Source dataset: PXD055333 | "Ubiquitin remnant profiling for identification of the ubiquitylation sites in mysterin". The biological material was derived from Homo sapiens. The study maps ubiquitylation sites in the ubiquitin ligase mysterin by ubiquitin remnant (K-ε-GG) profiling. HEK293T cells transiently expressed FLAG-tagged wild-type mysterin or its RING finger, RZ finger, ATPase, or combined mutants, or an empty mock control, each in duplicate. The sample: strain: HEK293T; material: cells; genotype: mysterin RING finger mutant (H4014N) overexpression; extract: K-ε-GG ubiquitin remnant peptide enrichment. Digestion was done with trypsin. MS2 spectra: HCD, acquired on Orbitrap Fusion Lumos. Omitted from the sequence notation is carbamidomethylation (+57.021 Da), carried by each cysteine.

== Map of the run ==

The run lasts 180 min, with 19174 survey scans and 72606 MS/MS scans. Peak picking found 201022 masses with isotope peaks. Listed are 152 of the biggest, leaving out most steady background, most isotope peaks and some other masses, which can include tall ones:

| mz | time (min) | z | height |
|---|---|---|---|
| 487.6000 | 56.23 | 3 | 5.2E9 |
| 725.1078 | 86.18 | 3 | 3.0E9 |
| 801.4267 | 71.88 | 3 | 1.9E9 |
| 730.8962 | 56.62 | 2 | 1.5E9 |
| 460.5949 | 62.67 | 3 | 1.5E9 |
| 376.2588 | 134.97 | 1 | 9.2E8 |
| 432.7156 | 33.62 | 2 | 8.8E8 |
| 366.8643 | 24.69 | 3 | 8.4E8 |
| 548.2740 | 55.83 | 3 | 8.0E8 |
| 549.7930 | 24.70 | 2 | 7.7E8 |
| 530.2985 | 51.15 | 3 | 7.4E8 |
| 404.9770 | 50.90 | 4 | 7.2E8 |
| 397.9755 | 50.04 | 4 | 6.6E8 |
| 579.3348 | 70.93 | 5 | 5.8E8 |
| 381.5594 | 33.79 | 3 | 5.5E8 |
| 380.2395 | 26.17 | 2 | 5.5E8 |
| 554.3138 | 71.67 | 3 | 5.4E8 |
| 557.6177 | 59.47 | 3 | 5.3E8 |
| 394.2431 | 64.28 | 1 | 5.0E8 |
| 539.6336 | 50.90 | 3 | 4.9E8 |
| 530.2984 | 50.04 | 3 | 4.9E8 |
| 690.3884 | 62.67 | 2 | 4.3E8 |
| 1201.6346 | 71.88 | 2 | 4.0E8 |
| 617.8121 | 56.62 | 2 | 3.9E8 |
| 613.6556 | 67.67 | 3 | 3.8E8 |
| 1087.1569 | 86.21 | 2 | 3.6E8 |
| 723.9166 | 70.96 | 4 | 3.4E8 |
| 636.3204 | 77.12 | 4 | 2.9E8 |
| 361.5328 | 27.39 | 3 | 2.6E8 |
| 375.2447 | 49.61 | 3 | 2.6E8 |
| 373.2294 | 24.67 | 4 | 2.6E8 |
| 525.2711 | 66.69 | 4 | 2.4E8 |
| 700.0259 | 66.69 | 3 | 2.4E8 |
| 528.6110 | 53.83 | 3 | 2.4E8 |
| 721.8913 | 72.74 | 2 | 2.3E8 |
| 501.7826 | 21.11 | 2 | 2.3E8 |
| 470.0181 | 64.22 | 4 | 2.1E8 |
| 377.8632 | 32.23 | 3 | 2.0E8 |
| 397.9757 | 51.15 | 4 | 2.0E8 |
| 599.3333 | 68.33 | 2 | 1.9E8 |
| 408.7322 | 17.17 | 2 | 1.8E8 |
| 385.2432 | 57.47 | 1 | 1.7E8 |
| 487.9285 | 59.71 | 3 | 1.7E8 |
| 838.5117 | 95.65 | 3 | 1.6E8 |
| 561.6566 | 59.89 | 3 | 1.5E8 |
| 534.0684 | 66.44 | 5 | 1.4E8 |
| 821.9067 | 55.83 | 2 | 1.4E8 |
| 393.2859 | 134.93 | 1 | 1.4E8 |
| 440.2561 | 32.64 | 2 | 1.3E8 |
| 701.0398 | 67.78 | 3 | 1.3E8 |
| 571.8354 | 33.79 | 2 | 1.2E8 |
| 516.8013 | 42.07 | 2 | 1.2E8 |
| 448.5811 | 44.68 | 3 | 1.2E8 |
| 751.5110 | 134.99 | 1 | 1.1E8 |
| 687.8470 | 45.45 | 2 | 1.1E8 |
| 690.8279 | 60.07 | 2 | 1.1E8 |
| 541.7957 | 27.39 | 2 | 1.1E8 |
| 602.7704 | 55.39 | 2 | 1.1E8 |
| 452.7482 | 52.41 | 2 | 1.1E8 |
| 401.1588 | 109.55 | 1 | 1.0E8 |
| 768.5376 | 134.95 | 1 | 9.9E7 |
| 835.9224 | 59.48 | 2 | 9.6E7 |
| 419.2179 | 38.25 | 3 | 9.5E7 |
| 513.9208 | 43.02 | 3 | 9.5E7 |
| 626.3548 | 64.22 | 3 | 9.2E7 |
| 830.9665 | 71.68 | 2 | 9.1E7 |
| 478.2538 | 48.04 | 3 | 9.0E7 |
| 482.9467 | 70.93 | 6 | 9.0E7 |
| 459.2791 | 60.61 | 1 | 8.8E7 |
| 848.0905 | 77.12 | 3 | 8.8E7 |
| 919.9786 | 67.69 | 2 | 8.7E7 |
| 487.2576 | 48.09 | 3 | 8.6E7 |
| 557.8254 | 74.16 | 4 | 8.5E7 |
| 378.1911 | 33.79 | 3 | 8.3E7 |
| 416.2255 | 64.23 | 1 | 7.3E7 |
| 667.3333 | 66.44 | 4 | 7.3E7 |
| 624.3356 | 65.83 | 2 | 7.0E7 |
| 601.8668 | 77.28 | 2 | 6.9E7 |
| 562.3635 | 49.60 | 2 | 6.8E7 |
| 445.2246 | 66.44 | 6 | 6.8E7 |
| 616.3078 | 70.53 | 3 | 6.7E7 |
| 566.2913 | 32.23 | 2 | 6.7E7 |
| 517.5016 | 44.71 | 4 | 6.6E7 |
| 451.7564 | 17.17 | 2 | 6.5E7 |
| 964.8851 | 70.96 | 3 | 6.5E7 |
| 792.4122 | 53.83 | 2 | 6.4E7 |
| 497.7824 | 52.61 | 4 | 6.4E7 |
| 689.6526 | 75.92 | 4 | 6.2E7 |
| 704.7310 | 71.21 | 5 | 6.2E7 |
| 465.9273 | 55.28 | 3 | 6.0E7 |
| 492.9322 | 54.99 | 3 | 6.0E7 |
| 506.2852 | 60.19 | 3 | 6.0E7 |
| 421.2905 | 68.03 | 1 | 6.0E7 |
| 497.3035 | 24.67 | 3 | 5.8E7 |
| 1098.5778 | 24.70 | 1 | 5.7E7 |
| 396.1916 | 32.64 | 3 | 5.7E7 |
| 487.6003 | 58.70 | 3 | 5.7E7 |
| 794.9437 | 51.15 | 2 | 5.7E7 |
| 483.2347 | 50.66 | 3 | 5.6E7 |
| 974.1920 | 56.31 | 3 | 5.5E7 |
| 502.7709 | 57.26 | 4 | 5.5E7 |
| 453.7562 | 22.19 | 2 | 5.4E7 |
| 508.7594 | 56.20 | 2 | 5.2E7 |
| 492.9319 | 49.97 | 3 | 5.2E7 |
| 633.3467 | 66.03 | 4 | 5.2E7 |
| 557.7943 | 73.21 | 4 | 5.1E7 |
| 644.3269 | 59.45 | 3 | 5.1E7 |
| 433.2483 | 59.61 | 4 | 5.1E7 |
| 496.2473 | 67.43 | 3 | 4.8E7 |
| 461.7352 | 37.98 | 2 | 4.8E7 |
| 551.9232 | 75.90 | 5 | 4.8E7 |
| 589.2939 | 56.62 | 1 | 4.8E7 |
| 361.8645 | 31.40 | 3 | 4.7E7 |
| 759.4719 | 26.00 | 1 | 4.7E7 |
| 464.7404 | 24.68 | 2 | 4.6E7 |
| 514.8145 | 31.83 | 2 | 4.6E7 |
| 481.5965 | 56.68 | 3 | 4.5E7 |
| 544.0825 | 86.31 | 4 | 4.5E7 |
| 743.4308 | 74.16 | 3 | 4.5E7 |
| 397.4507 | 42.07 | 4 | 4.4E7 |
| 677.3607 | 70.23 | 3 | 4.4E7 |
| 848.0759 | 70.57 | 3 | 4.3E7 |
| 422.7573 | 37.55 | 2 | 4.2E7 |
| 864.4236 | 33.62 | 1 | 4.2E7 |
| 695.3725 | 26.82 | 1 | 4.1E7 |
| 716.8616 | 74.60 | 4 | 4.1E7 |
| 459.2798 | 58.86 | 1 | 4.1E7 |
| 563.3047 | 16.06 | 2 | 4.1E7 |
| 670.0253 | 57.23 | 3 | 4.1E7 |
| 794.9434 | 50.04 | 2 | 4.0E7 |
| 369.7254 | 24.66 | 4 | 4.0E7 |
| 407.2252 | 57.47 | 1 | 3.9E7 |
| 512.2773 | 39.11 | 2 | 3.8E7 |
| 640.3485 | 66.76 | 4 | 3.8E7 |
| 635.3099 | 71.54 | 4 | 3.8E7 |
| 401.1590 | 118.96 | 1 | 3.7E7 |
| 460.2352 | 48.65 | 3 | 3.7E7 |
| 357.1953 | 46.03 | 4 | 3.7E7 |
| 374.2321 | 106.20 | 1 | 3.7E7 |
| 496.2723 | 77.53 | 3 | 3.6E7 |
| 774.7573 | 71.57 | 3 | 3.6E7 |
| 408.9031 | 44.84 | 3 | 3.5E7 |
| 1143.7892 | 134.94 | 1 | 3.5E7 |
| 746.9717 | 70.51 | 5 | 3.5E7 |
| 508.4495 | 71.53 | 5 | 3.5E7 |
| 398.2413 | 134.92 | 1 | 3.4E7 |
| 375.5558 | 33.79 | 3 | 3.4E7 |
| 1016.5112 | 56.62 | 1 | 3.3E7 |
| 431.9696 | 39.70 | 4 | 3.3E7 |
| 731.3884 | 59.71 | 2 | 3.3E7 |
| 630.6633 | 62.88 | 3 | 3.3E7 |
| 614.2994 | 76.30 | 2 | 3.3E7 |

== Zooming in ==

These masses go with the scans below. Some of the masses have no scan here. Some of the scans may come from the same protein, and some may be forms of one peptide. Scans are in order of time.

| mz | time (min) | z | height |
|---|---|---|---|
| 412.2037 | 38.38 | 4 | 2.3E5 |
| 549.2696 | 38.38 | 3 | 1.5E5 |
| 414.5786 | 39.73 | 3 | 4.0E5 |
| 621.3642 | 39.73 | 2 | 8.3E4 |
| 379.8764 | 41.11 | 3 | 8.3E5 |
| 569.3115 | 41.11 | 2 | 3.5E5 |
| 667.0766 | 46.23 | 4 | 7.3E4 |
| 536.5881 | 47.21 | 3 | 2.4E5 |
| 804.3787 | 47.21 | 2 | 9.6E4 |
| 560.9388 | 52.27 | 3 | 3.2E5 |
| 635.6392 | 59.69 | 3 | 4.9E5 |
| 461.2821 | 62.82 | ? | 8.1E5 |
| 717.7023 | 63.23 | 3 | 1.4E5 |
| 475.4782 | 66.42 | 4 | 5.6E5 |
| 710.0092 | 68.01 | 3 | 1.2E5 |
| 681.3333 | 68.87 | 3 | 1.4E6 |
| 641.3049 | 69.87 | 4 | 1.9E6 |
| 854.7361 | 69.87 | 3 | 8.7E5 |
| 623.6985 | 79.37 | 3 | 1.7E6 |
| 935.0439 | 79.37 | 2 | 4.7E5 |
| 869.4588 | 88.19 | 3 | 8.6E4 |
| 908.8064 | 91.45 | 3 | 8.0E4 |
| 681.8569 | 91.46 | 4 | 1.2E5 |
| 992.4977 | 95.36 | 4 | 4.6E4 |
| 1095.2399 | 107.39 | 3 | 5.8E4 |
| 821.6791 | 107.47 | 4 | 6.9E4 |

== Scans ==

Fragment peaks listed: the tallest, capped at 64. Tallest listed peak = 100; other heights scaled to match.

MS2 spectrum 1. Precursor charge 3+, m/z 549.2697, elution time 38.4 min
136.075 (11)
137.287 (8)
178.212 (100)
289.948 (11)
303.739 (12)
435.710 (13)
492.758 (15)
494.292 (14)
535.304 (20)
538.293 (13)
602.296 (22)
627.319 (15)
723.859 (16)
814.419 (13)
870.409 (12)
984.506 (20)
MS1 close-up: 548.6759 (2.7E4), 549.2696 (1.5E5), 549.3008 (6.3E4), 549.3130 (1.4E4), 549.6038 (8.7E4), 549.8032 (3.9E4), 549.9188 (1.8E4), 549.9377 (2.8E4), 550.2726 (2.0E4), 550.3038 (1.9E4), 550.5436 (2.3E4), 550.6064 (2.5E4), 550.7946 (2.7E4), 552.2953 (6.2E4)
Potential peptides:
* AEK[+114.0429]GLYNEHTVDR (probable, 90%)
Fragment matches:
627.32  y5
870.41  y7 +NE
435.71  y7++
602.30  y10++ +GLY
136.08  immonium Y

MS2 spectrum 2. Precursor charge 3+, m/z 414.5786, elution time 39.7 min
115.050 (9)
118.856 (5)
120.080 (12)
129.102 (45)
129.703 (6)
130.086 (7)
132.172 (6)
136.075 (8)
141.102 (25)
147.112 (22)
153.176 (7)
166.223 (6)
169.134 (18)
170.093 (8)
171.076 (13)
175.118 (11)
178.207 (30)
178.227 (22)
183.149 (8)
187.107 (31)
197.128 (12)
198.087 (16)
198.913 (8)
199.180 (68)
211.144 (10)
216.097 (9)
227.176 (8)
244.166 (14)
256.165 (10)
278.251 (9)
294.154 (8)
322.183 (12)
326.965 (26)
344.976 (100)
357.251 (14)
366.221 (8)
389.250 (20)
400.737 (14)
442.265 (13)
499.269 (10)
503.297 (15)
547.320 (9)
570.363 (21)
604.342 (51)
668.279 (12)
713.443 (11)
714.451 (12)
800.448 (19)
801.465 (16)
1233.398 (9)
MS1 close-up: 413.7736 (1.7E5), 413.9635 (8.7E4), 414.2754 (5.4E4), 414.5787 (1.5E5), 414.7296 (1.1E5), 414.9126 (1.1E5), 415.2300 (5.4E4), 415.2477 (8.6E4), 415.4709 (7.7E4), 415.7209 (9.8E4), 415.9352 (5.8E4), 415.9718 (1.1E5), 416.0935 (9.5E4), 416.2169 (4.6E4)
Potential peptides:
* LIQSPVTNK[+114.0429]K (secure, 99%)
Fragment matches:
147.11  y1 +K
389.25  y2 +K[+114.0429]
503.30  y3 +N
604.34  y4 +T
800.45  y6 +PV
400.74  y6++
227.18  b2 +LI
442.27  b4 +QS
129.10  y1-H2O
130.09  y1-NH3
499.27  y8-H2O++
199.18  a2

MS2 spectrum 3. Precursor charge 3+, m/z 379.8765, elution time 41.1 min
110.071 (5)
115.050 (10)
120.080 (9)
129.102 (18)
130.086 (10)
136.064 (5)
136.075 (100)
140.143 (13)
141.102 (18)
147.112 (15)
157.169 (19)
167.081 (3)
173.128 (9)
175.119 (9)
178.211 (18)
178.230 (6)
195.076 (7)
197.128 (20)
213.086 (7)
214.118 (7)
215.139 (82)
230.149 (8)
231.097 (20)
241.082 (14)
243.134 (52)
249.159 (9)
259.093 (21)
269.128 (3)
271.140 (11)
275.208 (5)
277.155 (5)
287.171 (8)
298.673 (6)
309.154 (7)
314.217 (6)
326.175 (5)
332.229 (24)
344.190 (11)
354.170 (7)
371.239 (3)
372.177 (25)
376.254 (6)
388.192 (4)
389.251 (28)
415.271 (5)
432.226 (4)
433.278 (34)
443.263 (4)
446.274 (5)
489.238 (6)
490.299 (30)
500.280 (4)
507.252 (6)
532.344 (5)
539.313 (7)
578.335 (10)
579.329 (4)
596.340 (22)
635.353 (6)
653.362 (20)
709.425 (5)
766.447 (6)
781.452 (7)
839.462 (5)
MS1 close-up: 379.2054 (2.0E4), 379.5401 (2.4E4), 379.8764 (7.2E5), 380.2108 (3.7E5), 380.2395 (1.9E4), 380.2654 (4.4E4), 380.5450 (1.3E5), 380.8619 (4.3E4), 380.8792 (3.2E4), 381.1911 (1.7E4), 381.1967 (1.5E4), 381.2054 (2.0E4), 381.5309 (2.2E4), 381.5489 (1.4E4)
Potential peptides:
* LEELYTK[+114.0429]K (secure, 99%)
Fragment matches:
147.11  y1 +K
389.25  y2 +K[+114.0429]
490.30  y3 +T
653.36  y4 +Y
766.45  y5 +L
243.13  b2 +LE
372.18  b3 +E
129.10  y1-H2O
130.09  y1-NH3
371.24  y2-H2O
635.35  y4-H2O
354.17  b3-H2O
215.14  a2
231.10  int. EE-CO
241.08  int. EE-H2O
249.16  int. LY-CO
259.09  int. EE
277.16  int. LY
136.08  immonium Y

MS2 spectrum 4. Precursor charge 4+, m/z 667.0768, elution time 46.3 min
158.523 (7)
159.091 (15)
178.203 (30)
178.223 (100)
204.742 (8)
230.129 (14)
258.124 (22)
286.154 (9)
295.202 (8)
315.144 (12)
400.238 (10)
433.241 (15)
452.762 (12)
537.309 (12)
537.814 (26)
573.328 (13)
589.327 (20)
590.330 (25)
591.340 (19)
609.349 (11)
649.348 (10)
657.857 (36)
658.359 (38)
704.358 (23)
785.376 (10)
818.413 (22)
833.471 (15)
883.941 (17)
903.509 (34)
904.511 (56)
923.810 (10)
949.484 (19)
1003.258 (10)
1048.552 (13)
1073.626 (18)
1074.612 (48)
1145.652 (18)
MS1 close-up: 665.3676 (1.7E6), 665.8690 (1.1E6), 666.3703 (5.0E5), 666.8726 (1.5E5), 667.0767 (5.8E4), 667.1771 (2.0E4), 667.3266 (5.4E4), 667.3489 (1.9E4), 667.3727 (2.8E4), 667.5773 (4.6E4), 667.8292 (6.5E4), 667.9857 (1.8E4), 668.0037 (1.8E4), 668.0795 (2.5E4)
Potential peptides: unknown

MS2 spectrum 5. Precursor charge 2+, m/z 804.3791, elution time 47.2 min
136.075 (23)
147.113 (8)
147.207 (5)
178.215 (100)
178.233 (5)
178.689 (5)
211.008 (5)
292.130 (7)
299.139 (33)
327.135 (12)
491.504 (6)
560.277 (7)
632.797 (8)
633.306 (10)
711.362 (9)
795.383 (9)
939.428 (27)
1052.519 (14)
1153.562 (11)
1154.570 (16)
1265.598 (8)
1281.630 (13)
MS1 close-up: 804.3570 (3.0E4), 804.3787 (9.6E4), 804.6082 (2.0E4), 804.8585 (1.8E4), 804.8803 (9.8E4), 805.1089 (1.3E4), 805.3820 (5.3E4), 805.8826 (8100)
Potential peptides:
* YYQTIGNHASYYK (secure, 99%)
Fragment matches:
147.11  y1 +K
560.28  y4 +SYY
939.43  y8
1052.52  y9 +I
1153.56  y10 +T
1281.63  y11 +Q
327.14  b2 +YY
632.80  y11-NH3++
299.14  a2
795.38  prec-H2O++
292.13  int. YQ
136.08  immonium Y
1154.57  y10 isotope

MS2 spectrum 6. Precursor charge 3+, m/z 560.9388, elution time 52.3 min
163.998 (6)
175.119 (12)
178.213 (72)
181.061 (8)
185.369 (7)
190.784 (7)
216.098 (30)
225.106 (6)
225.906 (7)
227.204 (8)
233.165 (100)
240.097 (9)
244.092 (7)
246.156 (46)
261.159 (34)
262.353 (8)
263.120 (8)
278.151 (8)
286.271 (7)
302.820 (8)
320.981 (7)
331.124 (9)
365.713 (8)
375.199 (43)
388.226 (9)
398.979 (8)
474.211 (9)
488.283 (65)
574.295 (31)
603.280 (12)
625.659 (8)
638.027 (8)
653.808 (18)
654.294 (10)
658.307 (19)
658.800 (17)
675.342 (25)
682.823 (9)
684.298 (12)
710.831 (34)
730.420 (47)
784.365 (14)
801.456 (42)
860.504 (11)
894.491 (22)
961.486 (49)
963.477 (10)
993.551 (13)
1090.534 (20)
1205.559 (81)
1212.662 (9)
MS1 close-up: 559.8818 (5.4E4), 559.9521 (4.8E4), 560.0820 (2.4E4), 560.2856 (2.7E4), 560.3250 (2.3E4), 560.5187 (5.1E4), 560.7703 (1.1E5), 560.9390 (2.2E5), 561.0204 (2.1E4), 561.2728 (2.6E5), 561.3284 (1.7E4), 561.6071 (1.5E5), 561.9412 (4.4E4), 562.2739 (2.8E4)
Potential peptides:
* LFSQDECAK[+114.0429]IEAR (secure, 99%)
Fragment matches:
175.12  y1 +R
246.16  y2 +A
375.20  y3 +E
488.28  y4 +I
730.42  y5 +K[+114.0429]
365.71  y5++
801.46  y6 +A
961.49  y7 +C
1090.53  y8 +E
1205.56  y9 +D
603.28  y9++
710.83  y11++ +SQ
784.37  y12++ +F
261.16  b2 +LF
653.81  b10++
658.31  y10-H2O++
658.80  y10-NH3++
233.17  a2
216.10  int. SQ
244.09  int. QD
331.12  int. SQD
474.21  int. CAK[+114.0429]

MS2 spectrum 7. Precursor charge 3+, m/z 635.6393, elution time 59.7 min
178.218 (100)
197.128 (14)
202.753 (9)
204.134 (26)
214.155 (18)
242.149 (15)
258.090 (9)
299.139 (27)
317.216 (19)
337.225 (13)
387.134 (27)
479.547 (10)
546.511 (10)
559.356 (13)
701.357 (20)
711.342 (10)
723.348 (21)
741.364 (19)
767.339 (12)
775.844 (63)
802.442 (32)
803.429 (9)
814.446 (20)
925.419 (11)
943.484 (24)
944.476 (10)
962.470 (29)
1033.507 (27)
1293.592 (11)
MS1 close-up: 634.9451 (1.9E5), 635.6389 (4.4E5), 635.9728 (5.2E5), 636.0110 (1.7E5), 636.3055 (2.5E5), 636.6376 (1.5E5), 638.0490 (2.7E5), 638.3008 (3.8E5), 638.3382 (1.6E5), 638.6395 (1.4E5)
Potential peptides:
* QLLPCEMACNEK[+114.0429]LGK (secure, 99%)
Fragment matches:
204.13  y2 +GK
317.22  y3 +L
559.36  y4 +K[+114.0429]
802.44  y6 +NE
962.47  y7 +C
1033.51  y8 +A
1293.59  y10 +EM
775.84  y12++ +PC
242.15  b2 +QL
741.36  b6
337.23  b3-H2O
723.35  b6-H2O
925.42  b8-H2O
214.16  a2
258.09  int. PC
387.13  int. PCE

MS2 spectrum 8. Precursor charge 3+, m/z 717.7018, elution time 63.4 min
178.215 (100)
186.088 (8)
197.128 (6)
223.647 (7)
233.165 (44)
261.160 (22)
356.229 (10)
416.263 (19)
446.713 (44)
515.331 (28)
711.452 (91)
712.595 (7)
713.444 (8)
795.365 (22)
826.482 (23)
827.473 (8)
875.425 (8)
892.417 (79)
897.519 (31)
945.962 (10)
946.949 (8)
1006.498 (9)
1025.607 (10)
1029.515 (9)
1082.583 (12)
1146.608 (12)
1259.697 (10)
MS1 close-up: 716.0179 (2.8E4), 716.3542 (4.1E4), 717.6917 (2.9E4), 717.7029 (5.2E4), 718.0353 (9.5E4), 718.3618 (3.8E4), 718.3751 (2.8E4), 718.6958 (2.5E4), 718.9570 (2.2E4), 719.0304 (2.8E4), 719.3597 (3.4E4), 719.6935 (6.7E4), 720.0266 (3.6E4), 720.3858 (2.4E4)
Potential peptides:
* LETK[+114.0429]SLSSSVLPPSYASDR (uncertain, 60%)
Fragment matches:
795.37  y7
892.42  y8 +P
446.71  y8++
1146.61  b10
1259.70  b11 +L
1029.52  b9-H2O

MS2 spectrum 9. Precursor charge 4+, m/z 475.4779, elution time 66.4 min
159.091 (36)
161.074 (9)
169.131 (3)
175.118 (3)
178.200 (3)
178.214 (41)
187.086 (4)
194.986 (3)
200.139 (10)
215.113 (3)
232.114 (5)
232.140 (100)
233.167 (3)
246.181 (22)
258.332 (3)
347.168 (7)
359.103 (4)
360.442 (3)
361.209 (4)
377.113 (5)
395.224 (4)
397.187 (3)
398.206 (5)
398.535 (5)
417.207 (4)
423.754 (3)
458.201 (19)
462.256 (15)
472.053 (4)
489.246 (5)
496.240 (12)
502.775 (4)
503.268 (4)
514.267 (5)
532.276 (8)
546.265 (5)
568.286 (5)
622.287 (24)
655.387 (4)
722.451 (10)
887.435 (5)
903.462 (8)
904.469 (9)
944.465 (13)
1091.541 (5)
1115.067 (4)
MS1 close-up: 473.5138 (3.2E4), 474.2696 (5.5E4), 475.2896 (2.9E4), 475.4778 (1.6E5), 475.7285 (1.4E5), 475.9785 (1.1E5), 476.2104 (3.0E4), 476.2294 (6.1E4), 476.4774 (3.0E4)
Potential peptides:
* GMK[+114.0429]DRLEFWCTDVK (probable, 90%)
Fragment matches:
246.18  y2 +VK
361.21  y3 +D
462.26  y4 +T
622.29  y5 +C
944.47  b7
1091.54  b8 +F
546.27  b8++
161.07  a2
359.10  int. CTD-H2O
377.11  int. CTD
159.09  immonium W

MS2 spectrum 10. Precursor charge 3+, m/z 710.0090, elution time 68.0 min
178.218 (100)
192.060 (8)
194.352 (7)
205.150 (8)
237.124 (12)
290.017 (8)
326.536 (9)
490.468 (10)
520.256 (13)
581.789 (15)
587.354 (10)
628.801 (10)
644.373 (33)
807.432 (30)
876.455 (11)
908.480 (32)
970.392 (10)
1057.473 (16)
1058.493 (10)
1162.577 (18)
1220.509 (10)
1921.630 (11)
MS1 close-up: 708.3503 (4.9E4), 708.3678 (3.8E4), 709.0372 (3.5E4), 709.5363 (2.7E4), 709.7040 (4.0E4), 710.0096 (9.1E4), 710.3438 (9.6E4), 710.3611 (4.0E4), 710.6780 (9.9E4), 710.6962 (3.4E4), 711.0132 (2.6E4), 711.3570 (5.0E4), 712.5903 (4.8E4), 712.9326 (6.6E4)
Potential peptides:
* NK[+114.0429]YFFGEGYTYGAQLQK (probable, 90%)
Fragment matches:
587.35  y5
644.37  y6 +G
807.43  y7 +Y
908.48  y8 +T
520.26  b3 +NK[+114.0429]Y
1057.47  b8

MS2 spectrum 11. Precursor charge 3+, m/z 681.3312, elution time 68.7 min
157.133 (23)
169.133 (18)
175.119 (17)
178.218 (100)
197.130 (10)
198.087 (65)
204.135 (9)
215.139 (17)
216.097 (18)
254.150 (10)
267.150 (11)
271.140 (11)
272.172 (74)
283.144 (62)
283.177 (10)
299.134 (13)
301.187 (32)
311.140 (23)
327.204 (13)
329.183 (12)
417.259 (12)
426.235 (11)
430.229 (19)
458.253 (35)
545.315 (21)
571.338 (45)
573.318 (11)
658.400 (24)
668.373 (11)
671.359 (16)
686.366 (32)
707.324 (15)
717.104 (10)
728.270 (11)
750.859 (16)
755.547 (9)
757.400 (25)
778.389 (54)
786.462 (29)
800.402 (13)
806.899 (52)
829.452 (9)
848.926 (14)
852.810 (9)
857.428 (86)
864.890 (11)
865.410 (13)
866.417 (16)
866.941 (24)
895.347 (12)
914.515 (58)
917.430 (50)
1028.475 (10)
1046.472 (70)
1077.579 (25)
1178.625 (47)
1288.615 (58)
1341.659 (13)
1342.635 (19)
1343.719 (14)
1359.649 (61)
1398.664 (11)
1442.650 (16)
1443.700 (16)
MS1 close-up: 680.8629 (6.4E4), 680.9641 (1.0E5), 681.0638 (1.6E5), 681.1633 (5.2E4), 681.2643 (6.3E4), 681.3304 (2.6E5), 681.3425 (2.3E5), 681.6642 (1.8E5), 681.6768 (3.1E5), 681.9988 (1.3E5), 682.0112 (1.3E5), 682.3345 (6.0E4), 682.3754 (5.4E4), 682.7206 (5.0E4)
Potential peptides:
* YFFGEGYTYGAQLQK[+114.0429]R (secure, 99%)
Fragment matches:
175.12  y1 +R
417.26  y2 +K[+114.0429]
545.32  y3 +Q
658.40  y4 +L
786.46  y5 +Q
914.52  y7 +GA
1077.58  y8 +Y
1178.63  y9 +T
866.42  y14++
311.14  b2 +YF
857.43  y14-H2O++
283.14  a2

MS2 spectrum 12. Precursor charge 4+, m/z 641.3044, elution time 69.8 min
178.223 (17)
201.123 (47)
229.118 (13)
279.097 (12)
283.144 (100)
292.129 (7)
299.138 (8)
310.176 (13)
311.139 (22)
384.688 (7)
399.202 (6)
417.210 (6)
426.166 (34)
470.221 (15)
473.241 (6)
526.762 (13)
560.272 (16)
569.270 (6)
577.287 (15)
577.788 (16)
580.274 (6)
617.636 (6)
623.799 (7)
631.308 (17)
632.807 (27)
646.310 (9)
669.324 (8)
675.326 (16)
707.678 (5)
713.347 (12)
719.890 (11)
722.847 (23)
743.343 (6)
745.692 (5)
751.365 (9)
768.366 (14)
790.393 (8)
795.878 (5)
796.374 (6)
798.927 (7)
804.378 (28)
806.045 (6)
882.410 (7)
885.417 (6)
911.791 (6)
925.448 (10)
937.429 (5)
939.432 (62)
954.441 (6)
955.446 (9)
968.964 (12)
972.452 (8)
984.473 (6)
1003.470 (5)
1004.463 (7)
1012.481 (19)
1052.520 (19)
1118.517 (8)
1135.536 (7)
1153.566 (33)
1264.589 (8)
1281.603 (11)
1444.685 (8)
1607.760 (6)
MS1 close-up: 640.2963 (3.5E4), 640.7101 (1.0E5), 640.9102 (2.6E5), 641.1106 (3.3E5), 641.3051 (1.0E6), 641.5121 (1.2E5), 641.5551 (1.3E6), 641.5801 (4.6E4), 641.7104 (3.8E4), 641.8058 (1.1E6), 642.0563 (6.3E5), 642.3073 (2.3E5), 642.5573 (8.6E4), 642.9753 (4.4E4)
Against scan 5, the neutral mass is about 954.44 Da heavier. The peaks in common include that scan's y4, y8, y9 and y10.
Potential peptides:
* FYDLSSK[+114.0429]YYQTIGNHASYYK (secure, 99%)
Fragment matches:
310.18  y2 +YK
473.24  y3 +Y
560.27  y4 +S
631.31  y5 +A
768.37  y6 +H
384.69  y6++
882.41  y7 +N
939.43  y8 +G
470.22  y8++
1052.52  y9 +I
526.76  y9++
1153.57  y10 +T
577.29  y10++
1444.69  y12 +YQ
722.85  y12++
1607.76  y13 +Y
804.38  y13++
925.45  y14++ +K[+114.0429]
968.96  y15++ +S
646.31  y15+++
1012.48  y16++ +S
675.33  y16+++
751.37  y18+++ +DL
311.14  b2 +FY
426.17  b3 +D
955.45  b7
1118.52  b8 +Y
1264.59  y11-NH3
632.81  y11-NH3++
1003.47  y16-H2O++
283.14  a2
1281.60  prec++
201.12  int. LS
229.12  int. DL
279.10  int. YD
292.13  int. YQ
399.20  int. SSK[+114.0429]-H2O
417.21  int. SSK[+114.0429]
569.27  int. K[+114.0429]YY
580.27  int. SSK[+114.0429]Y
577.79  y10++ isotope

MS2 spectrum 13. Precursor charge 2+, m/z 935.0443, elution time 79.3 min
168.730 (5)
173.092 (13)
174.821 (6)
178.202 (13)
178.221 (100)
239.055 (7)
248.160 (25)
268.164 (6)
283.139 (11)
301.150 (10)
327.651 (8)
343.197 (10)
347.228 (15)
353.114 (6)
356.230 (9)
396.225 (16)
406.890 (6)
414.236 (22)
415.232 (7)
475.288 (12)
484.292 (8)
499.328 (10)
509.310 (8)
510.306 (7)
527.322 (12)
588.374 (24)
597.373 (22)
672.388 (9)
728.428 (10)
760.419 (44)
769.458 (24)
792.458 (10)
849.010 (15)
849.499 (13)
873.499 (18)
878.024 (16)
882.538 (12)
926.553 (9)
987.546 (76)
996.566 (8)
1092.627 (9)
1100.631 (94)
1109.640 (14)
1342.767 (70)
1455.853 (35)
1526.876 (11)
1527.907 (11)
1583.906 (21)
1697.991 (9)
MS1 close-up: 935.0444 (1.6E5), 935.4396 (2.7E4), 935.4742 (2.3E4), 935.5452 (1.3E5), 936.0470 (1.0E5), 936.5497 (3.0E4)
Potential peptides:
* TAIGALK[+114.0429]LNIGDLQVTK (secure, 99%)
Fragment matches:
248.16  y2 +TK
347.23  y3 +V
475.29  y4 +Q
588.37  y5 +L
760.42  y7 +GD
873.50  y8 +I
987.55  y9 +N
1100.63  y10 +L
1342.77  y11 +K[+114.0429]
1455.85  y12 +L
728.43  y12++
1526.88  y13 +A
1583.91  y14 +G
792.46  y14++
849.01  y15++ +I
173.09  b2 +TA
343.20  b4 +IG
414.24  b5 +A
527.32  b6 +L
769.46  b7 +K[+114.0429]
882.54  b8 +L
268.16  b3-H2O
396.23  b5-H2O
509.31  b6-H2O
1092.63  b10-NH3
356.23  int. LK[+114.0429]

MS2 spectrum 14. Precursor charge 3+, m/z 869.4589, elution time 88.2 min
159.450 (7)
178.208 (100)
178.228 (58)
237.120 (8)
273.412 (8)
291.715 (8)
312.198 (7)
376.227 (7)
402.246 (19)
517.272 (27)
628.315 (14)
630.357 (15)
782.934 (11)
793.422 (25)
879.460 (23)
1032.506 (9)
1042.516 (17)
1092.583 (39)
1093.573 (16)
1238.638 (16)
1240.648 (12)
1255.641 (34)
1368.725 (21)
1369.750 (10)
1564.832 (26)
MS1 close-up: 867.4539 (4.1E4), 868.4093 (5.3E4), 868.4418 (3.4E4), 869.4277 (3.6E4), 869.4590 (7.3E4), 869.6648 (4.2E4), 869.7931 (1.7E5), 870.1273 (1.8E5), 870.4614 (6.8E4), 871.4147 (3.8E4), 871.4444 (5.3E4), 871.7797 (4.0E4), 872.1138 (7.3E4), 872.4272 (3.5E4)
Potential peptides: unknown

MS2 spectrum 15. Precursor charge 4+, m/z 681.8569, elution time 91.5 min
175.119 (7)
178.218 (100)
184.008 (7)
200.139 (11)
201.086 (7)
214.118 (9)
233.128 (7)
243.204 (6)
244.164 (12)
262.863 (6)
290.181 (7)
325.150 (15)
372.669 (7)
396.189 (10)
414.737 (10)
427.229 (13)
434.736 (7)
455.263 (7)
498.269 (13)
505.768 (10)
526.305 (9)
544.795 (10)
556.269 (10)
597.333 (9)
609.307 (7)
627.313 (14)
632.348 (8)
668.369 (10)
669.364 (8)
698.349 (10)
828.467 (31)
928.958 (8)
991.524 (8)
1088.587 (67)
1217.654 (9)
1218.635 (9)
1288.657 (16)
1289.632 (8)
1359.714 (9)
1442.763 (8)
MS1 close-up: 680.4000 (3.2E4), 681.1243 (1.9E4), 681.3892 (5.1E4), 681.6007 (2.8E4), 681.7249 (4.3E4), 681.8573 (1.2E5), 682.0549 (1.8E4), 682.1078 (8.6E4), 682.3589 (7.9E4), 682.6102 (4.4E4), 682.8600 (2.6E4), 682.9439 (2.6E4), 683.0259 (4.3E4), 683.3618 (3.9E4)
Potential peptides:
* EAAAAAAAAVAAAAAAAAAAEPYPVSGAK[+114.0429]R (probable, 90%)
Fragment matches:
175.12  y1 +R
632.35  y5
828.47  y7 +PV
414.74  y7++
991.52  y8 +Y
1088.59  y9 +P
544.80  y9++
609.31  y10++ +E
1288.66  y11 +A
1359.71  y12 +A
201.09  b2 +EA
556.27  b7
627.31  b8 +A
698.35  b9 +A
1218.64  y27-NH3++
325.15  b4-H2O
396.19  b5-H2O
214.12  int. AAA

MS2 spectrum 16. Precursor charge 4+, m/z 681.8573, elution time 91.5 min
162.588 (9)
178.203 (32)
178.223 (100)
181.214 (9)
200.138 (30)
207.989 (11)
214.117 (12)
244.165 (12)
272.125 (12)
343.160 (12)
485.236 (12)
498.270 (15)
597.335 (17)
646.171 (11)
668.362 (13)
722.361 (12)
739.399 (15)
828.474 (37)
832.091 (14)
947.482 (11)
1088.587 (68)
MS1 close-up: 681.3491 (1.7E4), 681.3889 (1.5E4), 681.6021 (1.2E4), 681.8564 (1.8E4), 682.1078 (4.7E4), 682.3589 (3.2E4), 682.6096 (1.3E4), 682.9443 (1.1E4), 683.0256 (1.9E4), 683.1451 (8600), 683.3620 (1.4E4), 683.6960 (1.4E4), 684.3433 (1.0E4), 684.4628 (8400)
Potential peptides:
* EAAAAAAAAVAAAAAAAAAAEPYPVSGAK[+114.0429]R (uncertain, 60%)
Fragment matches:
828.47  y7
1088.59  y9 +PY
272.13  b3 +EAA
343.16  b4 +A
485.24  b6 +AA
214.12  int. AAA

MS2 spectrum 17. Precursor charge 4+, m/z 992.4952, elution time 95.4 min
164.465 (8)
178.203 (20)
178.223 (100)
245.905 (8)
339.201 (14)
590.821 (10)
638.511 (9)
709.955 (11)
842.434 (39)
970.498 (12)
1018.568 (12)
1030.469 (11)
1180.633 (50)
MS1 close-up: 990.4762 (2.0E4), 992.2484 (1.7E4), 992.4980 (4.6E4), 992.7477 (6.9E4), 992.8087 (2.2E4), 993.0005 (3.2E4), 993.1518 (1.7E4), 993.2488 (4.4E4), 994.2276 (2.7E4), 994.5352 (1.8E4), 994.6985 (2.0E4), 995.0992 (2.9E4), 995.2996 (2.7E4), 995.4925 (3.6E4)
Potential peptides:
* QVYQIVK[+114.0429]PLN[+0.9840]PNFCFLQCTSAYPLQPEDVNLR (outside chance, 15%)
* QVYQIVK[+114.0429]PLNPN[+0.9840]FCFLQCTSAYPLQPEDVNLR (outside chance, 15%)
* QVYQIVK[+114.0429]PLNPNFCFLQCTSAYPLQPEDVNLR with an M+1 precursor (outside chance, 15%)
Either deamidation, or the instrument picked a heavier isotope.
Fragment matches, taking the likeliest candidate:
842.43  y7
970.50  y8 +Q
1180.63  y10 +PL
590.82  y10++
339.20  int. PLQ

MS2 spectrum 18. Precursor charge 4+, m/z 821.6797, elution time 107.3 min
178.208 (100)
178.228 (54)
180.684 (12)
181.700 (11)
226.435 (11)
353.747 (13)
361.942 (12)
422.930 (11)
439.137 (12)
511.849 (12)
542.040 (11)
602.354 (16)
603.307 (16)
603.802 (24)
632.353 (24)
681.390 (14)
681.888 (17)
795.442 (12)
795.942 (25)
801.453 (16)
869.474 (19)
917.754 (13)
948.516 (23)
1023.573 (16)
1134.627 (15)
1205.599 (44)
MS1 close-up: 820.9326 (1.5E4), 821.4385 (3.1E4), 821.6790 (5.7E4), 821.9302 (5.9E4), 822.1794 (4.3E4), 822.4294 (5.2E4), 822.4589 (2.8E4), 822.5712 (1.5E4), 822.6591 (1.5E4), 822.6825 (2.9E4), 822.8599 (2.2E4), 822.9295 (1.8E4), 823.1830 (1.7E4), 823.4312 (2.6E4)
Potential peptides:
* K[+114.0429]LWHQLTLQVLDFVQDPCFAQGDGLIK (probable, 90%)
Fragment matches:
602.35  y6
801.45  y8 +AQ
948.52  y9 +F
1205.60  y11 +PC
603.31  y11++
1134.63  b8
681.39  b10++ +QV
795.44  b12++ +LD
681.89  b10++ isotope

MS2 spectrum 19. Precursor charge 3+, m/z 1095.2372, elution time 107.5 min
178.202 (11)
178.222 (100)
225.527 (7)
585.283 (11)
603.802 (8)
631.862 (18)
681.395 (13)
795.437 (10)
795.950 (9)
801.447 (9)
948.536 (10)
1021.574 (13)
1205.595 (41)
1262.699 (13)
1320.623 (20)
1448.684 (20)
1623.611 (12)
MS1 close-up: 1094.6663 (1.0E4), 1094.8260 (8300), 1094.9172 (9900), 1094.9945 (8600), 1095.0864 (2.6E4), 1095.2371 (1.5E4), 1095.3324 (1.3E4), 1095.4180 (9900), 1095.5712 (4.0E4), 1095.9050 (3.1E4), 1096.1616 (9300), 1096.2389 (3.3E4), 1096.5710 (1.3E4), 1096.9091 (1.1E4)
Same neutral mass as scan 18, at another charge and at about the same time. Recurring here: that scan's b10++, b12++, y8 and y11.
Potential peptides:
* K[+114.0429]LWHQLTLQVLDFVQDPCFAQGDGLIK (probable, 90%)
Fragment matches:
801.45  y8
1205.60  y11 +PCF
1320.62  y12 +D
1448.68  y13 +Q
1021.57  b7
1262.70  b9 +LQ
631.86  b9++
681.40  b10++ +V
795.44  b12++ +LD

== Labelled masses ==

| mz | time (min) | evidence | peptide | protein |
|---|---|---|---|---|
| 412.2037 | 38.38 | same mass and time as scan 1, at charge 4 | AEK[+114.0429]GLYNEHTVDR | ALKBH5 |
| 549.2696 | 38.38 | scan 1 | AEK[+114.0429]GLYNEHTVDR | ALKBH5 |
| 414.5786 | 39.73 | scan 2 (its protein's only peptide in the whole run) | LIQSPVTNK[+114.0429]K | PIGW (rests on one peptide) |
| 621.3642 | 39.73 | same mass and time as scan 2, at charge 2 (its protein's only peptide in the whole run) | LIQSPVTNK[+114.0429]K | PIGW (rests on one peptide) |
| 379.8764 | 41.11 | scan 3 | LEELYTK[+114.0429]K | PSMD13 |
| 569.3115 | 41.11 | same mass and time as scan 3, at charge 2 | LEELYTK[+114.0429]K | PSMD13 |
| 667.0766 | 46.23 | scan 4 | unknown | - |
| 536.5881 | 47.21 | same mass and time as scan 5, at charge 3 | YYQTIGNHASYYK | PSMD13 |
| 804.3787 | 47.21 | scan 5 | YYQTIGNHASYYK | PSMD13 |
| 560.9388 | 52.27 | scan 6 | LFSQDECAK[+114.0429]IEAR | ALKBH5 |
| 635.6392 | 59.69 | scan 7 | QLLPCEMACNEK[+114.0429]LGK | NANS |
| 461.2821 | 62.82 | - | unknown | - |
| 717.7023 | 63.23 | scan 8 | LETK[+114.0429]SLSSSVLPPSYASDR (uncertain) | ALKBH5, if the peptide is right |
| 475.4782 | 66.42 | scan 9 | GMK[+114.0429]DRLEFWCTDVK | PSMD13 |
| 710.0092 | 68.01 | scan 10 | NK[+114.0429]YFFGEGYTYGAQLQK | ALKBH5 |
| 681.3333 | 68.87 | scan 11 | YFFGEGYTYGAQLQK[+114.0429]R | ALKBH5 |
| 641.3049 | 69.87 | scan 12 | FYDLSSK[+114.0429]YYQTIGNHASYYK | PSMD13 |
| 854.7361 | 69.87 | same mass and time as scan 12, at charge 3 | FYDLSSK[+114.0429]YYQTIGNHASYYK | PSMD13 |
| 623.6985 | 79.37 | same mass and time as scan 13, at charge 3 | TAIGALK[+114.0429]LNIGDLQVTK | PSMD13 |
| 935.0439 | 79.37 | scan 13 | TAIGALK[+114.0429]LNIGDLQVTK | PSMD13 |
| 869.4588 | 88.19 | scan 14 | unknown | - |
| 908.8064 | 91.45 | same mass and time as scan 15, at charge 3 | EAAAAAAAAVAAAAAAAAAAEPYPVSGAK[+114.0429]R | ALKBH5 |
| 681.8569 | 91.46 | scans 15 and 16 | EAAAAAAAAVAAAAAAAAAAEPYPVSGAK[+114.0429]R | ALKBH5 |
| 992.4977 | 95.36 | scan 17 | QVYQIVK[+114.0429]PLN[+0.9840]PNFCFLQCTSAYPLQPEDVNLR (only a guess) | NANS, if the peptide is right |
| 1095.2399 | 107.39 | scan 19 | K[+114.0429]LWHQLTLQVLDFVQDPCFAQGDGLIK | PSMD13 |
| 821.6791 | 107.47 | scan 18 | K[+114.0429]LWHQLTLQVLDFVQDPCFAQGDGLIK | PSMD13 |

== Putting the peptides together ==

- Scans 1, 6, 10, 11 and 15: 5 peptides of RNA demethylase ALKBH5 (ALKBH5, Q6P6C2). These scans cover residues 29-58, 94-106, 114-126 and 131-148 of its 394 residues. Scans 8 and 16 may belong here too.
- Scans 3, 5, 9, 12, 13, 18 and 19: 6 peptides of 26S proteasome non-ATPase regulatory subunit 13 (PSMD13, Q9UNM6). These scans cover residues 25-58, 116-132, 155-174 and 348-361 of its 376 residues.